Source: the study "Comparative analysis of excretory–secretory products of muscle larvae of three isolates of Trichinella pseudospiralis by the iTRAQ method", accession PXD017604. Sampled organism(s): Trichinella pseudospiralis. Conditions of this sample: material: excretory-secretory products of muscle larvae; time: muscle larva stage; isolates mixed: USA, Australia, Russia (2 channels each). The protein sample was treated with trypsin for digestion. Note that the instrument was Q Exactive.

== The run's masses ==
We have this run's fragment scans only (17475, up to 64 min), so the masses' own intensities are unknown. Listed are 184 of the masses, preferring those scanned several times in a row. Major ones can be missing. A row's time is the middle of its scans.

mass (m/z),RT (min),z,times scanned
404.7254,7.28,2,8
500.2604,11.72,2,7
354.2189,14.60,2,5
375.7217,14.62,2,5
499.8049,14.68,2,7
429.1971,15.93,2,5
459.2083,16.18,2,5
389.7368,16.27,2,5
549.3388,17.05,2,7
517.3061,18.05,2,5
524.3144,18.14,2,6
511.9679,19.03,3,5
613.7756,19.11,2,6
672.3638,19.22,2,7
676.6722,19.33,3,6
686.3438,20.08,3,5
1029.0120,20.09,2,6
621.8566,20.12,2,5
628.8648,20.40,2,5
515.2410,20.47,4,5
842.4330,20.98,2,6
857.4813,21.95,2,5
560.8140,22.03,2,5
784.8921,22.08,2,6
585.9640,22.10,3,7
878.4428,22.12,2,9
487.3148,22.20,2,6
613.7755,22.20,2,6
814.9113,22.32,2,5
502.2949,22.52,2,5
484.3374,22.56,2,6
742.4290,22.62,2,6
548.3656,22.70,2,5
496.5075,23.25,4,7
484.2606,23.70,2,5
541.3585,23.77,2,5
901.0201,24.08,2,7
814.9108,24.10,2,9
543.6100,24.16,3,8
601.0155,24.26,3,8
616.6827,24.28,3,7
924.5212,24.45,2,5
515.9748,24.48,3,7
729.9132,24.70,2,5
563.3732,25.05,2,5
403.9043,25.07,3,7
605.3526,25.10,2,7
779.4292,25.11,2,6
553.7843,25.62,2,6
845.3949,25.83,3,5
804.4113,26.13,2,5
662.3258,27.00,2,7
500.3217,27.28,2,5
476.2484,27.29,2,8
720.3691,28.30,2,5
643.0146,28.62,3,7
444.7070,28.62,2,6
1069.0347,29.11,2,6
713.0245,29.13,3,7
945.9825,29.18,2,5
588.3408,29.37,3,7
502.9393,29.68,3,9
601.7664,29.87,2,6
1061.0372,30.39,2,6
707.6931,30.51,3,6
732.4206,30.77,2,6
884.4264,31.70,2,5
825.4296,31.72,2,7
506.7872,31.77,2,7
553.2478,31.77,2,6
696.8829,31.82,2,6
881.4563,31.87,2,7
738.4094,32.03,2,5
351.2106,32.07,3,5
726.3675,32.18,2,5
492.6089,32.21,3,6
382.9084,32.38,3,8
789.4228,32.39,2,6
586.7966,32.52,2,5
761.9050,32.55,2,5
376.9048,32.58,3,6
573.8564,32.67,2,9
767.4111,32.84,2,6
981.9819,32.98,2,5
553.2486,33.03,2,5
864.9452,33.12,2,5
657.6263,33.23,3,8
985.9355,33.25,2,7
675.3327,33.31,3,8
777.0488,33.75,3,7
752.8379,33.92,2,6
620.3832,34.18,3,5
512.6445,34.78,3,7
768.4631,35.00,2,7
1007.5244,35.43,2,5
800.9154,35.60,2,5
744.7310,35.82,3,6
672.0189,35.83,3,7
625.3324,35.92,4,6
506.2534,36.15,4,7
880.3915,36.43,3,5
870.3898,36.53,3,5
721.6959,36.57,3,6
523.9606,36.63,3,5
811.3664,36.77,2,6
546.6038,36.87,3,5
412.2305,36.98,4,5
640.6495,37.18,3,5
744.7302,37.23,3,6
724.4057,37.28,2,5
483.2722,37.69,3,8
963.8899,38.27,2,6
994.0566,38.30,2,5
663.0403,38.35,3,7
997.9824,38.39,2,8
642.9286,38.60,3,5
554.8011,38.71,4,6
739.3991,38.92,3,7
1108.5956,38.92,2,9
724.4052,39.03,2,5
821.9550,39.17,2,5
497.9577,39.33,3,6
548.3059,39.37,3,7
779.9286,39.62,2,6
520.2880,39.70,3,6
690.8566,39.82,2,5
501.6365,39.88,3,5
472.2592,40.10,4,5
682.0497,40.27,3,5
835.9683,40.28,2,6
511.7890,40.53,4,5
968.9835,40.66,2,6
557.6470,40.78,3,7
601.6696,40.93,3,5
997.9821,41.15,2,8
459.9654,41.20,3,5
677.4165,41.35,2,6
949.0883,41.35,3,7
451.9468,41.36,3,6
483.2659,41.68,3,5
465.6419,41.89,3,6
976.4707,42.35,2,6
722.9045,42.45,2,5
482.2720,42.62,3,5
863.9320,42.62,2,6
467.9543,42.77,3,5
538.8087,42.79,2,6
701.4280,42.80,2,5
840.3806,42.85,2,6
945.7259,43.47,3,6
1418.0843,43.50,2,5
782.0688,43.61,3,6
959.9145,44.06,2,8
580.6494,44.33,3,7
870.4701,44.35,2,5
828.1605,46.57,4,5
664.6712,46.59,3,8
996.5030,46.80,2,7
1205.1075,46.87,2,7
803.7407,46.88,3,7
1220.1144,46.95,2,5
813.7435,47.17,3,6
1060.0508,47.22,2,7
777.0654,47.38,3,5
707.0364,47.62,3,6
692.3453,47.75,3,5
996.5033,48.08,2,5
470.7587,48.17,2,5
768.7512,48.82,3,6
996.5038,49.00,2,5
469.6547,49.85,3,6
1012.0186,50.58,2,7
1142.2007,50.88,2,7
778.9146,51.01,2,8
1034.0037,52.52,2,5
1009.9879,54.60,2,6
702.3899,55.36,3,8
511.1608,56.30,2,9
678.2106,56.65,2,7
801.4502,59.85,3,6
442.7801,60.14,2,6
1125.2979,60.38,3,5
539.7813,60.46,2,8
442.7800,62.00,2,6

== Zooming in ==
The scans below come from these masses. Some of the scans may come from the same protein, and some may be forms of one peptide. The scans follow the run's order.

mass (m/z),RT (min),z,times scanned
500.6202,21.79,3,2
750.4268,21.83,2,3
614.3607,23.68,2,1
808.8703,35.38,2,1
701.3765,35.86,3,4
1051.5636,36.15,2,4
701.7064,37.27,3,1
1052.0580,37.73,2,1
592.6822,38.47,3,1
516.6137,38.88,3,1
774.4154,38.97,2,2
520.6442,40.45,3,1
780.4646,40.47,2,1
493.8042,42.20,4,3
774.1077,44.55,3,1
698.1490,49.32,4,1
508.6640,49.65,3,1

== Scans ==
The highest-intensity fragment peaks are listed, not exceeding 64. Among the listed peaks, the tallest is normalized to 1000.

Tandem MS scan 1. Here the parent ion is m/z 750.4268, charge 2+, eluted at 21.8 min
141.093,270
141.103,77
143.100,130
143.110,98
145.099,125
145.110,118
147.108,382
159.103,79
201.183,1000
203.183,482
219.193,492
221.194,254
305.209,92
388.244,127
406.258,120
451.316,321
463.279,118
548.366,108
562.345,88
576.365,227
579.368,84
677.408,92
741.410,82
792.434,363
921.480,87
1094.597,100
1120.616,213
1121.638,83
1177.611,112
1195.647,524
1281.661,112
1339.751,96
Fragment matches: tag ion 305.209; b1 406.258; y1 451.316; b2 463.279; a3 548.366; y2-NH3 562.345; b3 576.365; y2 579.368; b4 677.408; p-H2O 2+ 741.410; b5 792.434; b6 921.480; y7 1094.597
Top hit: [+304.2054]-TGLTDEQK[+304.2054] - 99%

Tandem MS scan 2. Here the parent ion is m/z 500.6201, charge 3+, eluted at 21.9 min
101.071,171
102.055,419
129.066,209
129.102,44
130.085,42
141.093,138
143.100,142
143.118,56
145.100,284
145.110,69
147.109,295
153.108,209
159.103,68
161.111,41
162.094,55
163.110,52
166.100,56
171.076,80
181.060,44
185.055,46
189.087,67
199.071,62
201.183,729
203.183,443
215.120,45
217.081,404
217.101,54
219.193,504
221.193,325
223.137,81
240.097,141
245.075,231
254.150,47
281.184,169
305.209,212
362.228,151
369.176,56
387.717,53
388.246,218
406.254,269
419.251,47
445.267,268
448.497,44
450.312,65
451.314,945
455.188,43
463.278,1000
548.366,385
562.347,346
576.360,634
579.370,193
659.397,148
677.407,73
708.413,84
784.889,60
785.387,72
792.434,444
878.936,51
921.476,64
The same neutral mass as scan 1, in a different charge state and at about the same time. Recurring here: that scan's b1, b2, b3, b4, b5, b6, y1 and y2.
Fragment matches: immonium Q 101.071; immonium E 102.055; int TD-CO 189.087; int TD-H2O 199.071; int TD 217.081; int DE 245.075; tag ion 305.209; b1 406.254; b2-H2O 445.267; y1 451.314; b2 463.278; a3 548.366; y2-NH3 562.347; b3 576.360; y2 579.370; b4-H2O 659.397; b4 677.407; y3 708.413; b5 792.434; b6 921.476
Top hit: [+304.2054]-TGLTDEQK[+304.2054] - 99%

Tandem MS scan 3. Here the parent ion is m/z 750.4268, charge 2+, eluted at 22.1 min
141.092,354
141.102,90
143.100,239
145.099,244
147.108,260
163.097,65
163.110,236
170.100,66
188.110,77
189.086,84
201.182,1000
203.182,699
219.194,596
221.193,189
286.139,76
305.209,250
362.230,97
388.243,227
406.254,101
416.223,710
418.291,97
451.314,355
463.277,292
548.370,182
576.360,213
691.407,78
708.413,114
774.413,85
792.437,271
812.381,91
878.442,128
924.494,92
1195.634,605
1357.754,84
The same precursor as scan 1 and at about the same time. Shared peaks include scan 1's b1, b2, b3, b5 and y1.
Fragment matches: tag ion 305.209; b1 406.254; y1 451.314; b2 463.277; a3 548.370; b3 576.360; y3 708.413; b5 792.437; y5 924.494
Top hit: [+304.2054]-TGLTDEQK[+304.2054] - 95%

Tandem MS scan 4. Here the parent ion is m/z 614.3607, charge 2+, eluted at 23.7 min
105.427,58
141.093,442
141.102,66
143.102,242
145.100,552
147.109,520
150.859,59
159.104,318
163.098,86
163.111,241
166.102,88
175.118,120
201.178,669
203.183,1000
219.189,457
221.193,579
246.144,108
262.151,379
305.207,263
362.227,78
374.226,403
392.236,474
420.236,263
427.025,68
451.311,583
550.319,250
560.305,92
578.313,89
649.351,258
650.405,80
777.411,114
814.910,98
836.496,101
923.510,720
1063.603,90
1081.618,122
Fragment matches: no ion series assigned
Top hit: no peptide assigned

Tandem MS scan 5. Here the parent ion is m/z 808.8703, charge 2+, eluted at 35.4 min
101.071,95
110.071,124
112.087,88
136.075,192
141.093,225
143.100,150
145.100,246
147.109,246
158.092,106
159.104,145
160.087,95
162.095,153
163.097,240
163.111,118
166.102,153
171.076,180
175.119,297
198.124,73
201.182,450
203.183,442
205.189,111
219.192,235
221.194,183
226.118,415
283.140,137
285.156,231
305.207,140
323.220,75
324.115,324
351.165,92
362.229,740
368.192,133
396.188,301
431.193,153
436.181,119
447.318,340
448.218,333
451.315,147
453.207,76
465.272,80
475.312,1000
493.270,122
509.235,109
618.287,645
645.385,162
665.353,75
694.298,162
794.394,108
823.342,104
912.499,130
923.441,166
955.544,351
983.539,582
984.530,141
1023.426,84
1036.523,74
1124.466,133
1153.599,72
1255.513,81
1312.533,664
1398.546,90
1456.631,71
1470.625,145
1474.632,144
Fragment matches: immonium Q 101.071; immonium R-NH3 112.087; y1-NH3 158.092; y1 175.119; y2 324.115; b1 362.229; a2 465.272; b2 493.270; b4 665.353; y5 694.298; b5 794.394; y6 823.342; b6 923.441; y8 1023.426; b7 1036.523; y9 1124.466; y10 1255.513
Top hit: [+304.2054]-GMTAEEIQEC[+45.9877]R - 99%

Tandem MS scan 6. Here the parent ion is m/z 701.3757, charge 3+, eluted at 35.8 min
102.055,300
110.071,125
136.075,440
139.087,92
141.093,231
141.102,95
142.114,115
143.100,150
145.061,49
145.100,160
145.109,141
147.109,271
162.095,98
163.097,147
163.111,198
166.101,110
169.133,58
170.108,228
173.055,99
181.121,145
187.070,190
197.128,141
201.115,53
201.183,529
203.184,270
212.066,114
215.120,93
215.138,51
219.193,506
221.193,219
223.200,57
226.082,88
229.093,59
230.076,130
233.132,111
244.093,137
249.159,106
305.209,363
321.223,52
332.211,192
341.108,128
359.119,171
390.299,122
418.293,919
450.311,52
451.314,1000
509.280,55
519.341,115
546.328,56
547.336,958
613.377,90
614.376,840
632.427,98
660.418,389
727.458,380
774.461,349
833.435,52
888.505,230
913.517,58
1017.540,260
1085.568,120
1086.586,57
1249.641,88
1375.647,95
Fragment matches: immonium E 102.055; immonium Y 136.075; int N[+0.9840]G-CO 145.061; int N[+0.9840]G 173.055; int GE 187.070; int NE-H2O 226.082; int NN 229.093; int N[+0.9840]GG 230.076; int NE 244.093; tag ion 305.209; int NEN[+0.9840]-H2O 341.108; int NEN[+0.9840] 359.119; a1 390.299; b1 418.293; y1 451.314; a2 519.341; b2 547.336; y2 614.376; a3 632.427; b3 660.418; y3 727.458; b4 774.461; b5 888.505; y5 913.517; b6 1017.540; y7 1085.568; b10 1375.647
Top hit: [+304.2054]-IEINNEN[+0.9840]GGELYK[+304.2054] - 90%

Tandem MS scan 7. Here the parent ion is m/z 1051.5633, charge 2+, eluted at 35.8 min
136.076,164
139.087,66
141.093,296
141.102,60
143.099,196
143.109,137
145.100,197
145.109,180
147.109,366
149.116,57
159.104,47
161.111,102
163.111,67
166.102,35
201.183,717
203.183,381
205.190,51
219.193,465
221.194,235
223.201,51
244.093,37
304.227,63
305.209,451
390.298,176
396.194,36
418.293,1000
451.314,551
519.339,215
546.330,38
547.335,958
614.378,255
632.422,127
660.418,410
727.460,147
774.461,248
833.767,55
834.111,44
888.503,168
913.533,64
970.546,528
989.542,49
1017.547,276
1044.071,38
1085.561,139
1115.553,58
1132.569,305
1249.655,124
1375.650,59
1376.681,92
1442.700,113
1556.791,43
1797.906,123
The same neutral mass as scan 6, at another charge and at about the same time. Shared peaks include scan 6's b4, b5, b6, b10, y1, y2, y3 and y7.
Fragment matches: immonium Y 136.076; int NE 244.093; tag ion 305.209; a1 390.298; b1 418.293; y1 451.314; a2 519.339; b2 547.335; y2 614.378; a3 632.422; b3 660.418; y3 727.460; b4 774.461; b5 888.503; y6 970.546; b6 1017.547; y7 1085.561; b7-NH3 1115.553; b7 1132.569; b10 1375.650; y10 1442.700
Top hit: [+304.2054]-IEINNEN[+0.9840]GGELYK[+304.2054] - 99%

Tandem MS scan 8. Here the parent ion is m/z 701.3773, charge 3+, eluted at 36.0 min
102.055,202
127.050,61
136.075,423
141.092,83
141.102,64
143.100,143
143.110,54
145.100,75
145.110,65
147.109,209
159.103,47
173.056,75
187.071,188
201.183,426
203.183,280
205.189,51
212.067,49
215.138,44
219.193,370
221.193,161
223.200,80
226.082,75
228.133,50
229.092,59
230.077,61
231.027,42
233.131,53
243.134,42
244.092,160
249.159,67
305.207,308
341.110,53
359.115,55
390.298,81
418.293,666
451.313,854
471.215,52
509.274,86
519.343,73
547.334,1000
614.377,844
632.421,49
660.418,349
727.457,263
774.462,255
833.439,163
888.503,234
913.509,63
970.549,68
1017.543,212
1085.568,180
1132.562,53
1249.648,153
Same neutral mass as scan 7, at another charge and at about the same time. Recurring here: scan 7's b5, b6, b7, y1, y2, y3, y6 and y7.
Fragment matches: immonium E 102.055; immonium Y 136.075; int N[+0.9840]G 173.056; int GE 187.071; int NE-H2O 226.082; int IN 228.133; int NN 229.092; int N[+0.9840]GG 230.077; int NE 244.092; tag ion 305.207; int NEN[+0.9840] 359.115; a1 390.298; b1 418.293; y1 451.313; int EINN 471.215; a2 519.343; b2 547.334; y2 614.377; a3 632.421; b3 660.418; y3 727.457; b4 774.462; b5 888.503; y6 970.549; b6 1017.543; y7 1085.568; b7 1132.562
Top hit: [+304.2054]-IEINNEN[+0.9840]GGELYK[+304.2054] - 90%

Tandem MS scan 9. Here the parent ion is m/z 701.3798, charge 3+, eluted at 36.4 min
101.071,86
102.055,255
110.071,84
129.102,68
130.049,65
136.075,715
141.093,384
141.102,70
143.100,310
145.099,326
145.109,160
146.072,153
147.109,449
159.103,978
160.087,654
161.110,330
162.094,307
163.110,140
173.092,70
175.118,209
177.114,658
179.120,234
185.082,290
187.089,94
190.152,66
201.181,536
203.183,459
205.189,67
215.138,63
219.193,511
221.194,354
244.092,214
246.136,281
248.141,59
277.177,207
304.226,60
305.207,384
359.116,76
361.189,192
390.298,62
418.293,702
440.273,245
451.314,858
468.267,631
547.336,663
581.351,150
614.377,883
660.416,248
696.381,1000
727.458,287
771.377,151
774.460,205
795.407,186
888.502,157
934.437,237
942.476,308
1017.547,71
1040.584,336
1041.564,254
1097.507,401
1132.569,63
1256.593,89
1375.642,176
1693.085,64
Same neutral mass as scan 7, at another charge. Recurring here: scan 7's b4, b5, b6, b7, b10, y1, y2 and y3.
Fragment matches: immonium E 102.055; immonium Y 136.075; int GGE 244.092; int NEN[+0.9840] 359.116; a1 390.298; b1 418.293; y1 451.314; b2 547.336; y2 614.377; b3 660.416; y3 727.458; b4 774.460; b5 888.502; b6 1017.547; b7 1132.569; b10 1375.642
Top hit: [+304.2054]-IEINNEN[+0.9840]GGELYK[+304.2054] - 98%

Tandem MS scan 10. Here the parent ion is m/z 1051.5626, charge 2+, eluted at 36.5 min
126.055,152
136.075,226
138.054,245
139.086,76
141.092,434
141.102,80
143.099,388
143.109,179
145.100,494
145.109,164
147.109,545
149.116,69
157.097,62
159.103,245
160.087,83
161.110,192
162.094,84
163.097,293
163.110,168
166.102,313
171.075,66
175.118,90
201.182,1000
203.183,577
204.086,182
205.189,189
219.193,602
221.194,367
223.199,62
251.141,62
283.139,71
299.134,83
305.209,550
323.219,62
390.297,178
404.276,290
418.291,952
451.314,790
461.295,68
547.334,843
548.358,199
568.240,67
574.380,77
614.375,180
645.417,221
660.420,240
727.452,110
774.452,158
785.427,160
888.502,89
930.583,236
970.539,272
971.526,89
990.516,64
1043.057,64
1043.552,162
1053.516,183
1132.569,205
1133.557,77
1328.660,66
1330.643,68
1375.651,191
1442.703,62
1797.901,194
Same neutral mass as scan 8, in a different charge state. Shared peaks include scan 8's b3, b4, b5, b7, y1, y2, y3 and y6.
Fragment matches: immonium Y 136.075; tag ion 305.209; a1 390.297; b1 418.291; y1 451.314; b2 547.334; y2 614.375; b3 660.420; y3 727.452; b4 774.452; b5 888.502; y6 970.539; p-NH3 2+ 1043.057; b7 1132.569; y9 1328.660; b10 1375.651; y10 1442.703
Top hit: [+304.2054]-IEINNEN[+0.9840]GGELYK[+304.2054] - 98%

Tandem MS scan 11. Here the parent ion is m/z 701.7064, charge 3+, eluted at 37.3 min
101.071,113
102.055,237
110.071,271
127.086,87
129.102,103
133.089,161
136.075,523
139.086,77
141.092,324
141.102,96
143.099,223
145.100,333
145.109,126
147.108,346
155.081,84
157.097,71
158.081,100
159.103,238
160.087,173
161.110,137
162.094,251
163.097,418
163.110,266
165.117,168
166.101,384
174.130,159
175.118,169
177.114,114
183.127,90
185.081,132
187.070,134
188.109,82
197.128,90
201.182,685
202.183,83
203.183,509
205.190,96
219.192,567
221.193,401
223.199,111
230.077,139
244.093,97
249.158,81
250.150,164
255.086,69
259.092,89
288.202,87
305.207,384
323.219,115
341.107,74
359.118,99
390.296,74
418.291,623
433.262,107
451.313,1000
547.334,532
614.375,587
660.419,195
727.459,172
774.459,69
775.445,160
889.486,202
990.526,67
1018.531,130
Against scan 9, the neutral mass is about 0.98 Da heavier. The peaks in common include that scan's b1, b2, b3, y1, y2 and y3. Shifted by that mass: scan 9's b4 to 775.445, b5 to 889.486, b6 to 1018.531.
Fragment matches: immonium E 102.055; immonium Y 136.075; int N[+0.9840]GG 230.077; int GGE 244.093; tag ion 305.207; int N[+0.9840]NE-H2O 341.107; int N[+0.9840]NE 359.118; a1 390.296; b1 418.291; y1 451.313; b2 547.334; y2 614.375; b3 660.419; y3 727.459; b4 775.445; b5 889.486; a6 990.526; b6 1018.531
Top hit: [+304.2054]-IEIN[+0.9840]NEN[+0.9840]GGELYK[+304.2054] - 60%; alternatively [+304.2054]-IEINN[+0.9840]EN[+0.9840]GGELYK[+304.2054] - 35%
The site of the modification is ambiguous.

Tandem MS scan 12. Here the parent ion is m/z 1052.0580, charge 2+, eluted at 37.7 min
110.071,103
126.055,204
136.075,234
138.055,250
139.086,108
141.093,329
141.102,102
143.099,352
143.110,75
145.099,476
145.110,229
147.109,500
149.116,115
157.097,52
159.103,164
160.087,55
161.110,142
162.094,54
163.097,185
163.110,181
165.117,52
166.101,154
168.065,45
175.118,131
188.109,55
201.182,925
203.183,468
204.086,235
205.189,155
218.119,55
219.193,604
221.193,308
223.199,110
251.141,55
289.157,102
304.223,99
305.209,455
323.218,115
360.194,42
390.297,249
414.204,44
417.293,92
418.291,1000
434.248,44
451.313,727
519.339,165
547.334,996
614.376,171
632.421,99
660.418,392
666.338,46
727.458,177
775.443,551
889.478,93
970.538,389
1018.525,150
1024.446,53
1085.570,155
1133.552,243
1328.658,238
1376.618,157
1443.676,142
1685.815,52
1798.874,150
Relative to scan 9, the neutral mass is about 0.98 Da heavier. Recurring here: that scan's b1, b2, b3, y1, y2 and y3. Moved by the same mass: scan 9's b4 to 775.443, b5 to 889.478, b6 to 1018.525, b7 to 1133.552, b10 to 1376.618.
Fragment matches: immonium Y 136.075; tag ion 305.209; a1 390.297; b1 418.291; y1 451.313; a2 519.339; b2 547.334; y2 614.376; a3 632.421; b3 660.418; y3 727.458; b4 775.443; b5 889.478; y6 970.538; b6 1018.525; y7 1085.570; b7 1133.552; y9 1328.658; b10 1376.618; y10 1443.676; y12 1685.815
Top hit: [+304.2054]-IEIN[+0.9840]NEN[+0.9840]GGELYK[+304.2054] - 99%

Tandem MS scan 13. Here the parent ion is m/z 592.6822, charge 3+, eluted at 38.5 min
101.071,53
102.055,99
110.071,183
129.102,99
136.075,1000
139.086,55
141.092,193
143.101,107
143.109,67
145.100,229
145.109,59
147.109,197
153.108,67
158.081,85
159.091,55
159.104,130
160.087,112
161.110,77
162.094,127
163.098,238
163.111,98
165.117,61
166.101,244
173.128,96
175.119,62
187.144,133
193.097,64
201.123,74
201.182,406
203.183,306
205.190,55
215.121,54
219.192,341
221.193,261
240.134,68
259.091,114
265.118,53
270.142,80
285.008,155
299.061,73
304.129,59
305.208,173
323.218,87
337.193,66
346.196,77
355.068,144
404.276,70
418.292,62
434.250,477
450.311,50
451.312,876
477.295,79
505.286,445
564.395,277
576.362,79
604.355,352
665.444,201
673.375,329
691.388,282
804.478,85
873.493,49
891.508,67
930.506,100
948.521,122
Fragment matches: immonium E 102.055; immonium Y 136.075; int SL-CO 173.128; int SL 201.123; int YT 265.118; tag ion 305.208; b1 434.250; y1 451.312; a2 477.295; b2 505.286; y2 564.395; a3 576.362; b3 604.355; y3 665.444; b4-H2O 673.375; b4 691.388; b5 804.478; b6-H2O 873.493; b6 891.508; b7-H2O 930.506; b7 948.521
Top hit: [+304.2054]-EAVSLSGYTLK[+304.2054] - 99%

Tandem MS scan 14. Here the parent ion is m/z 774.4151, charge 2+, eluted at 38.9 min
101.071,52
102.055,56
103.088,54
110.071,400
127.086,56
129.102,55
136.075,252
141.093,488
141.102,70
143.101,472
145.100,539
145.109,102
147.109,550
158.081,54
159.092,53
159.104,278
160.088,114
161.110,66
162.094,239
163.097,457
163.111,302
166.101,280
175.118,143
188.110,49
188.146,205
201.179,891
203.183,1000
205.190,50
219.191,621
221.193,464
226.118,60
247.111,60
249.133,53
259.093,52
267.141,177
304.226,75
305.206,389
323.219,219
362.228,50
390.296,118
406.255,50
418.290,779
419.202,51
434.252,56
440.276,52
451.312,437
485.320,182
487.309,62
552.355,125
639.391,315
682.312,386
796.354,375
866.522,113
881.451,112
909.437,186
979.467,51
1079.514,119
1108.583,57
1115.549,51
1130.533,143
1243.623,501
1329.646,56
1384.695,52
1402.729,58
Fragment matches: tag ion 305.206; a1 390.296; b1 418.290; y1 451.312; y2 552.355; y3 639.391; b3 682.312; b4 796.354; y5 866.522; b5 909.437; b7-H2O 1079.514; y7 1130.533
Top hit: [+304.2054]-LC[+45.9877]DNLSTK[+304.2054] - 90%

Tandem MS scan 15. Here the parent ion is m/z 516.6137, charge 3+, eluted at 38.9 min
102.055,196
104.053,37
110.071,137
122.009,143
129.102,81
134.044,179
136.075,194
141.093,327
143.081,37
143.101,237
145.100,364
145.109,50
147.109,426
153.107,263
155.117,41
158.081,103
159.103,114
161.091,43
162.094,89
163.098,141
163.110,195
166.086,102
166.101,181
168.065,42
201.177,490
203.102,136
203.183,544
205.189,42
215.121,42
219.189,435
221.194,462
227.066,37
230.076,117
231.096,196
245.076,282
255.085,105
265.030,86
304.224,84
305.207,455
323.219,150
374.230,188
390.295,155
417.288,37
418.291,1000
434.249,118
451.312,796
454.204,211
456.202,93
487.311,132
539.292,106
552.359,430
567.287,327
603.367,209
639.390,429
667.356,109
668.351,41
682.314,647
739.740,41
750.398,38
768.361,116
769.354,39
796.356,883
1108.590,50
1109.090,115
Same neutral mass as scan 14, at another charge and at about the same time. Recurring here: that scan's b1, b3, b4, y1, y2 and y3.
Fragment matches: tag ion 305.207; a1 390.295; b1 418.291; y1 451.312; a2 539.292; y2 552.359; b2 567.287; y3 639.390; b3 682.314; a4 768.361; b4 796.356
Top hit: [+304.2054]-LC[+45.9877]DNLSTK[+304.2054] - 99%

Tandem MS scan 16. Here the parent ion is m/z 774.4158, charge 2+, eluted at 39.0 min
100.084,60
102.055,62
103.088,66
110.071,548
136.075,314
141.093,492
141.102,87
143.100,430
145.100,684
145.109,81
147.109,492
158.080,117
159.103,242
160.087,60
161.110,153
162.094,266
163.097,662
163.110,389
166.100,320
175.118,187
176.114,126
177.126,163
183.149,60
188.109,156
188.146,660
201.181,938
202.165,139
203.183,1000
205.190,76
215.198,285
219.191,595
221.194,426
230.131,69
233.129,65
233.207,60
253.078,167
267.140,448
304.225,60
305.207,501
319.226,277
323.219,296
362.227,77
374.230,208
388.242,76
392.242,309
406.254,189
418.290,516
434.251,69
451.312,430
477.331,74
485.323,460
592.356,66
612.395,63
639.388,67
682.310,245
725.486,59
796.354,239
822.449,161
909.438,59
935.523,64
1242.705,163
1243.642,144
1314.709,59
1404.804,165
Same precursor as scan 14 and at about the same time. Recurring here: scan 14's b1, b3, b4, b5, y1 and y3.
Fragment matches: tag ion 305.207; b1 418.290; y1 451.312; y3 639.388; b3 682.310; b4 796.354; b5 909.438
Top hit: [+304.2054]-LC[+45.9877]DNLSTK[+304.2054] - 90%

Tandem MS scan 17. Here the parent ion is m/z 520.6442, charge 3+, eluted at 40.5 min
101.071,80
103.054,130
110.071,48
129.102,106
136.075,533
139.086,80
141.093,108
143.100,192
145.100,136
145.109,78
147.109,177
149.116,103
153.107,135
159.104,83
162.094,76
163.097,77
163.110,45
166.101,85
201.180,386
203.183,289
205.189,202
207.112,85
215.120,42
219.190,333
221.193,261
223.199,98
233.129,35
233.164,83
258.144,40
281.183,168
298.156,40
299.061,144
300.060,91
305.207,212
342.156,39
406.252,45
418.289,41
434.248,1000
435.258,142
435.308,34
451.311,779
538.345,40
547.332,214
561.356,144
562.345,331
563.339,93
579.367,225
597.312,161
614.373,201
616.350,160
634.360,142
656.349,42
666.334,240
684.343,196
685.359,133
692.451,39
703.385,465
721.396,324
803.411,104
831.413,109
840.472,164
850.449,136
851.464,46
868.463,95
Fragment matches: tag ion 305.207; a1 406.252; b1 434.248; y1 451.311; b2 547.332; y2-H2O 561.356; y2-NH3 562.345; y2 579.367; b3-H2O 616.350; b3 634.360; y3 692.451; b4-H2O 703.385; b4 721.396; b5-H2O 850.449; b5 868.463
Top hit: [+304.2054]-ELSSFIQK[+304.2054] - 99%

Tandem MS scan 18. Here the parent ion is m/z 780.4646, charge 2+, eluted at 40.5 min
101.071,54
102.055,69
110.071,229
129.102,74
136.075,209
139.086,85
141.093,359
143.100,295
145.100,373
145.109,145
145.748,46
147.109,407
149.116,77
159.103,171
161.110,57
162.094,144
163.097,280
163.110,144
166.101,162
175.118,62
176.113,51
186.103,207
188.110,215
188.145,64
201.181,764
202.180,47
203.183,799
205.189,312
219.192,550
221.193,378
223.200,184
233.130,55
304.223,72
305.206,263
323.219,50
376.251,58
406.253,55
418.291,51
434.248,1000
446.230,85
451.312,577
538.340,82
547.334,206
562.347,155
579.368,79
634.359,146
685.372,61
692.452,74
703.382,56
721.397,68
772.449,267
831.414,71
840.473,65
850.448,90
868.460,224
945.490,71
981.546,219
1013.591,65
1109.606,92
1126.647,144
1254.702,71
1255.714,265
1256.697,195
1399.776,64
The same neutral mass as scan 17, in a different charge state and at about the same time. Recurring here: scan 17's b1, b2, b3, b4, b5, y1, y2 and y3.
Fragment matches: immonium E 102.055; a1 406.253; b1 434.248; y1 451.312; b2 547.334; y2-NH3 562.347; y2 579.368; b3 634.359; y3 692.452; b4-H2O 703.382; b4 721.397; a5 840.473; b5-H2O 850.448; b5 868.460; b6 981.546; y6 1013.591; b7 1109.606; y7 1126.647
Top hit: [+304.2054]-ELSSFIQK[+304.2054] - 99%

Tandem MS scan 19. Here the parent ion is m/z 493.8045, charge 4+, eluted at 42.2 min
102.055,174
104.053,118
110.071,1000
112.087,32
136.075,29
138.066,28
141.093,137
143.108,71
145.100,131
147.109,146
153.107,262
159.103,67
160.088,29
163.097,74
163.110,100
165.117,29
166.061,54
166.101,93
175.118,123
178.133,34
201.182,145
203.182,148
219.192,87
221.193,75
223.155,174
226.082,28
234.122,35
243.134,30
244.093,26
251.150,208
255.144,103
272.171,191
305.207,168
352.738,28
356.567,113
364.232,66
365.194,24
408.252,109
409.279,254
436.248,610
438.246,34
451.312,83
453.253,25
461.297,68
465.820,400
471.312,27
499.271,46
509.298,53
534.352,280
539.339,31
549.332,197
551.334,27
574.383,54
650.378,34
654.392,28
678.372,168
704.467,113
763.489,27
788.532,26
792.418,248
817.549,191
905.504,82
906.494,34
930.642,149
Fragment matches: immonium E 102.055; immonium M 104.053; immonium H 110.071; immonium R-NH3 112.087; y1 175.118; int LH-CO 223.155; int EN-H2O 226.082; int LE 243.134; int EN 244.093; int LH 251.150; y2-NH3 255.144; y2 272.171; y3 2+ 352.738; y6 3+ 356.567; int LHL 364.232; int NLH 365.194; a1 408.252; y4 2+ 409.279; b1 436.248; y5 2+ 465.820; y6 2+ 534.352; b2 549.332; a3 650.378; b3 678.372; y3 704.467; b4 792.418; y4 817.549; b5 905.504; y5 930.642
Top hit: [+304.2054]-MLENLHLIK[+304.2054]PR - 99%

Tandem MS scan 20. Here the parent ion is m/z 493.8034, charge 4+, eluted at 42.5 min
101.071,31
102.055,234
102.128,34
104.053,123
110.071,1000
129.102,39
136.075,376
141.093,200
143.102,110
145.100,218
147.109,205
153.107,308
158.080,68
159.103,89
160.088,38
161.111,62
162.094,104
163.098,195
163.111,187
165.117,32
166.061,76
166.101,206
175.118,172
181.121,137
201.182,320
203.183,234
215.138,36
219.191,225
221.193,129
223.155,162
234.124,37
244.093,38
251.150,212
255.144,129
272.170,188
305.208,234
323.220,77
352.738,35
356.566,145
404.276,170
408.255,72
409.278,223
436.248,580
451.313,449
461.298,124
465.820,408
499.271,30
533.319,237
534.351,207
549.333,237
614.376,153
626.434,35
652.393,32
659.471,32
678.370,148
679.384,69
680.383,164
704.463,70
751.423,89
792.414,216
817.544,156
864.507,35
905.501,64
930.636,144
Same precursor as scan 19 and at about the same time. Shared peaks include that scan's y3, y3 2+, y4, y4 2+, y5, y5 2+, y6 2+ and y6 3+.
Fragment matches: immonium E 102.055; immonium M 104.053; immonium H 110.071; y1 175.118; int LH-CO 223.155; int EN 244.093; int LH 251.150; y2-NH3 255.144; y2 272.170; tag ion 305.208; y3 2+ 352.738; y6 3+ 356.566; a1 408.255; y4 2+ 409.278; b1 436.248; y5 2+ 465.820; y6 2+ 534.351; b2 549.333; int LIK[+304.2054] 659.471; b3 678.370; y3 704.463; b4 792.414; y4 817.544; b5 905.501; y5 930.636
Top hit: [+304.2054]-MLENLHLIK[+304.2054]PR - 99%

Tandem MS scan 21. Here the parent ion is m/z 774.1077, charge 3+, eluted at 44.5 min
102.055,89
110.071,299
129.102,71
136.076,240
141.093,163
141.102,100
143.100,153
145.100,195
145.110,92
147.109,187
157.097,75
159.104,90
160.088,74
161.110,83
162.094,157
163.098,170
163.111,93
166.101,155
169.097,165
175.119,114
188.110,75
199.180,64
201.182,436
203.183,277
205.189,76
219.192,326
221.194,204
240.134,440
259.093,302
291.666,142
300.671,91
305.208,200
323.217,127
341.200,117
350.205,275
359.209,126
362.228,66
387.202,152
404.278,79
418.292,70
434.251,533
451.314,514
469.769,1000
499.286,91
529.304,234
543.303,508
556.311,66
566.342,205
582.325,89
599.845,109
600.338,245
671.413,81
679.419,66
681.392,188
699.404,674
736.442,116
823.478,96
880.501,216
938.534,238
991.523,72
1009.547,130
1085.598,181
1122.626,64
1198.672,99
Fragment matches: immonium E 102.055; immonium H 110.071; int PA-CO 141.102; int PA 169.097; int PAA 240.134; b3-H2O 2+ 291.666; b3 2+ 300.671; tag ion 305.208; b4-H2O 2+ 341.200; b4 2+ 350.205; b1 362.228; int PAAF 387.202; b6 2+ 434.251; y1 451.314; b7 2+ 469.769; b2 499.286; b8 2+ 543.303; y2 566.342; b3-H2O 582.325; b9 2+ 599.845; b3 600.338; a4 671.413; y3 679.419; b4-H2O 681.392; b4 699.404; y4 736.442; y5 823.478; y6 880.501; b7 938.534; y7-H2O 991.523; y7 1009.547; b8 1085.598; y8 1122.626; b9 1198.672
Top hit: [+304.2054]-GHTVPAAFLIEGSGLDK[+304.2054] - 99%

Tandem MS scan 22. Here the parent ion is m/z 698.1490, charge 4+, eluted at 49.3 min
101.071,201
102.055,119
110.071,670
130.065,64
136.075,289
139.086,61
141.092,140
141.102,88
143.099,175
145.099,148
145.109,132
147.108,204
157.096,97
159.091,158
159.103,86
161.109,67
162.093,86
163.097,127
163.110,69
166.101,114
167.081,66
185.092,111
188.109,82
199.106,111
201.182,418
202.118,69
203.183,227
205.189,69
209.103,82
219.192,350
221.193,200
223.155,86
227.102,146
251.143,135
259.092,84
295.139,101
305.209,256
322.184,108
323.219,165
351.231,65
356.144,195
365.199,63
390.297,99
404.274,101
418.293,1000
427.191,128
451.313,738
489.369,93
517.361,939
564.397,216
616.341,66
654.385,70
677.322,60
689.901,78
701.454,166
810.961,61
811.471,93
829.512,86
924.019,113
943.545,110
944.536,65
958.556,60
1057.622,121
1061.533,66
Fragment matches: immonium Q 101.071; immonium E 102.055; immonium H 110.071; int PS-CO 157.096; int PS-H2O 167.081; int PS 185.092; int PE-CO 199.106; int AH 209.103; int PE 227.102; int EE 259.092; tag ion 305.209; int IAH 322.184; y3 2+ 351.231; int PEE 356.144; a1 390.297; b1 418.293; int PSQN 427.191; y1 451.313; a2 489.369; b2 517.361; y2 564.397; y13 3+ 616.341; y8 2+ 654.385; int PEEIAH 677.322; y9 2+ 689.901; y11 2+ 810.961; b5 829.512; y13 2+ 924.019; b6 943.545; y5 958.556; y6 1057.622
Top hit: [+304.2054]-LVPSQNPEEIAHLVEQHIK[+304.2054] - 99%

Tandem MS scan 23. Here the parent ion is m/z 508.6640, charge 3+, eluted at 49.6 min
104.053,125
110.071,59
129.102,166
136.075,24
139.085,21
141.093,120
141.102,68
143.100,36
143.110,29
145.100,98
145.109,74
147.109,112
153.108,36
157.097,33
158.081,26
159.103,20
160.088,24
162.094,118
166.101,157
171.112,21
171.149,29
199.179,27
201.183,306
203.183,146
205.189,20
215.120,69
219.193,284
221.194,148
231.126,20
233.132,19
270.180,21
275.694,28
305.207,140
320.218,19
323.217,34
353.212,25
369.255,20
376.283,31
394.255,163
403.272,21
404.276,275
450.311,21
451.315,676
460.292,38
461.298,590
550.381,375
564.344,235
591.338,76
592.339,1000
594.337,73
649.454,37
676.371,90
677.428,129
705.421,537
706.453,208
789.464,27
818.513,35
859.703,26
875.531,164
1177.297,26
Fragment matches: immonium M 104.053; int GV-CO 129.102; int GV 157.097; int IG 171.112; int IGV 270.180; y2 2+ 275.694; a1 376.283; b1 404.276; y1 451.315; b2 461.298; y2 550.381; a3 564.344; b3 592.339; y3 649.454; a4 677.428; b4 705.421; b5 818.513; b6 875.531
Top hit: [+304.2054]-VGMIIGVVK[+304.2054] - 99%

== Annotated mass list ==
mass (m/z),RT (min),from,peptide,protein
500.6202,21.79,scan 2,[+304.2054]-TGLTDEQK[+304.2054],GLBB
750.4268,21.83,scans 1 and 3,[+304.2054]-TGLTDEQK[+304.2054],GLBB
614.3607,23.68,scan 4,unassigned,-
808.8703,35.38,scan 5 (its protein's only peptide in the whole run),[+304.2054]-GMTAEEIQEC[+45.9877]R,HSPA4L (rests on one peptide)
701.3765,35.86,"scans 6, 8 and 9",[+304.2054]-IEINNEN[+0.9840]GGELYK[+304.2054],GLBB
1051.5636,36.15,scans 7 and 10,[+304.2054]-IEINNEN[+0.9840]GGELYK[+304.2054],GLBB
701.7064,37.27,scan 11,[+304.2054]-IEIN[+0.9840]NEN[+0.9840]GGELYK[+304.2054] (site uncertain),GLBB
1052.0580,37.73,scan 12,[+304.2054]-IEIN[+0.9840]NEN[+0.9840]GGELYK[+304.2054],GLBB
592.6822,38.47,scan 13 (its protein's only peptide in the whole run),[+304.2054]-EAVSLSGYTLK[+304.2054],F52C9.5 (rests on one peptide)
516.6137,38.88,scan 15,[+304.2054]-LC[+45.9877]DNLSTK[+304.2054],"GC of Bos taurus, a contaminant"
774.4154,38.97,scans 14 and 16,[+304.2054]-LC[+45.9877]DNLSTK[+304.2054],"GC of Bos taurus, a contaminant"
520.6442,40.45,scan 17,[+304.2054]-ELSSFIQK[+304.2054],"GC of Bos taurus, a contaminant"
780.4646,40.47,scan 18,[+304.2054]-ELSSFIQK[+304.2054],"GC of Bos taurus, a contaminant"
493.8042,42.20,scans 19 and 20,[+304.2054]-MLENLHLIK[+304.2054]PR,GRXC8
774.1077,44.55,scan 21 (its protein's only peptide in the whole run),[+304.2054]-GHTVPAAFLIEGSGLDK[+304.2054],W07G4.4 (rests on one peptide)
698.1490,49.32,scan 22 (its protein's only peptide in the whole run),[+304.2054]-LVPSQNPEEIAHLVEQHIK[+304.2054],Cndp2 (rests on one peptide)
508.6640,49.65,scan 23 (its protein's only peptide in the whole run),[+304.2054]-VGMIIGVVK[+304.2054],C37H5.6 (rests on one peptide)

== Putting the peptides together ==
- Scans 1, 2, 3, 6, 7, 8, 9, 10, 11 and 12: 2 peptides of Myoglobin (GLBB, A0A0V1FPB0). These scans cover residues 70-82 and 171-178 of its 195 residues.
- Scans 14, 15, 16, 17 and 18: 2 peptides of Vitamin D-binding protein (GC, Q3MHN5, Bos taurus), a common contaminant. These scans cover residues 284-291 and 394-401 of its 474 residues.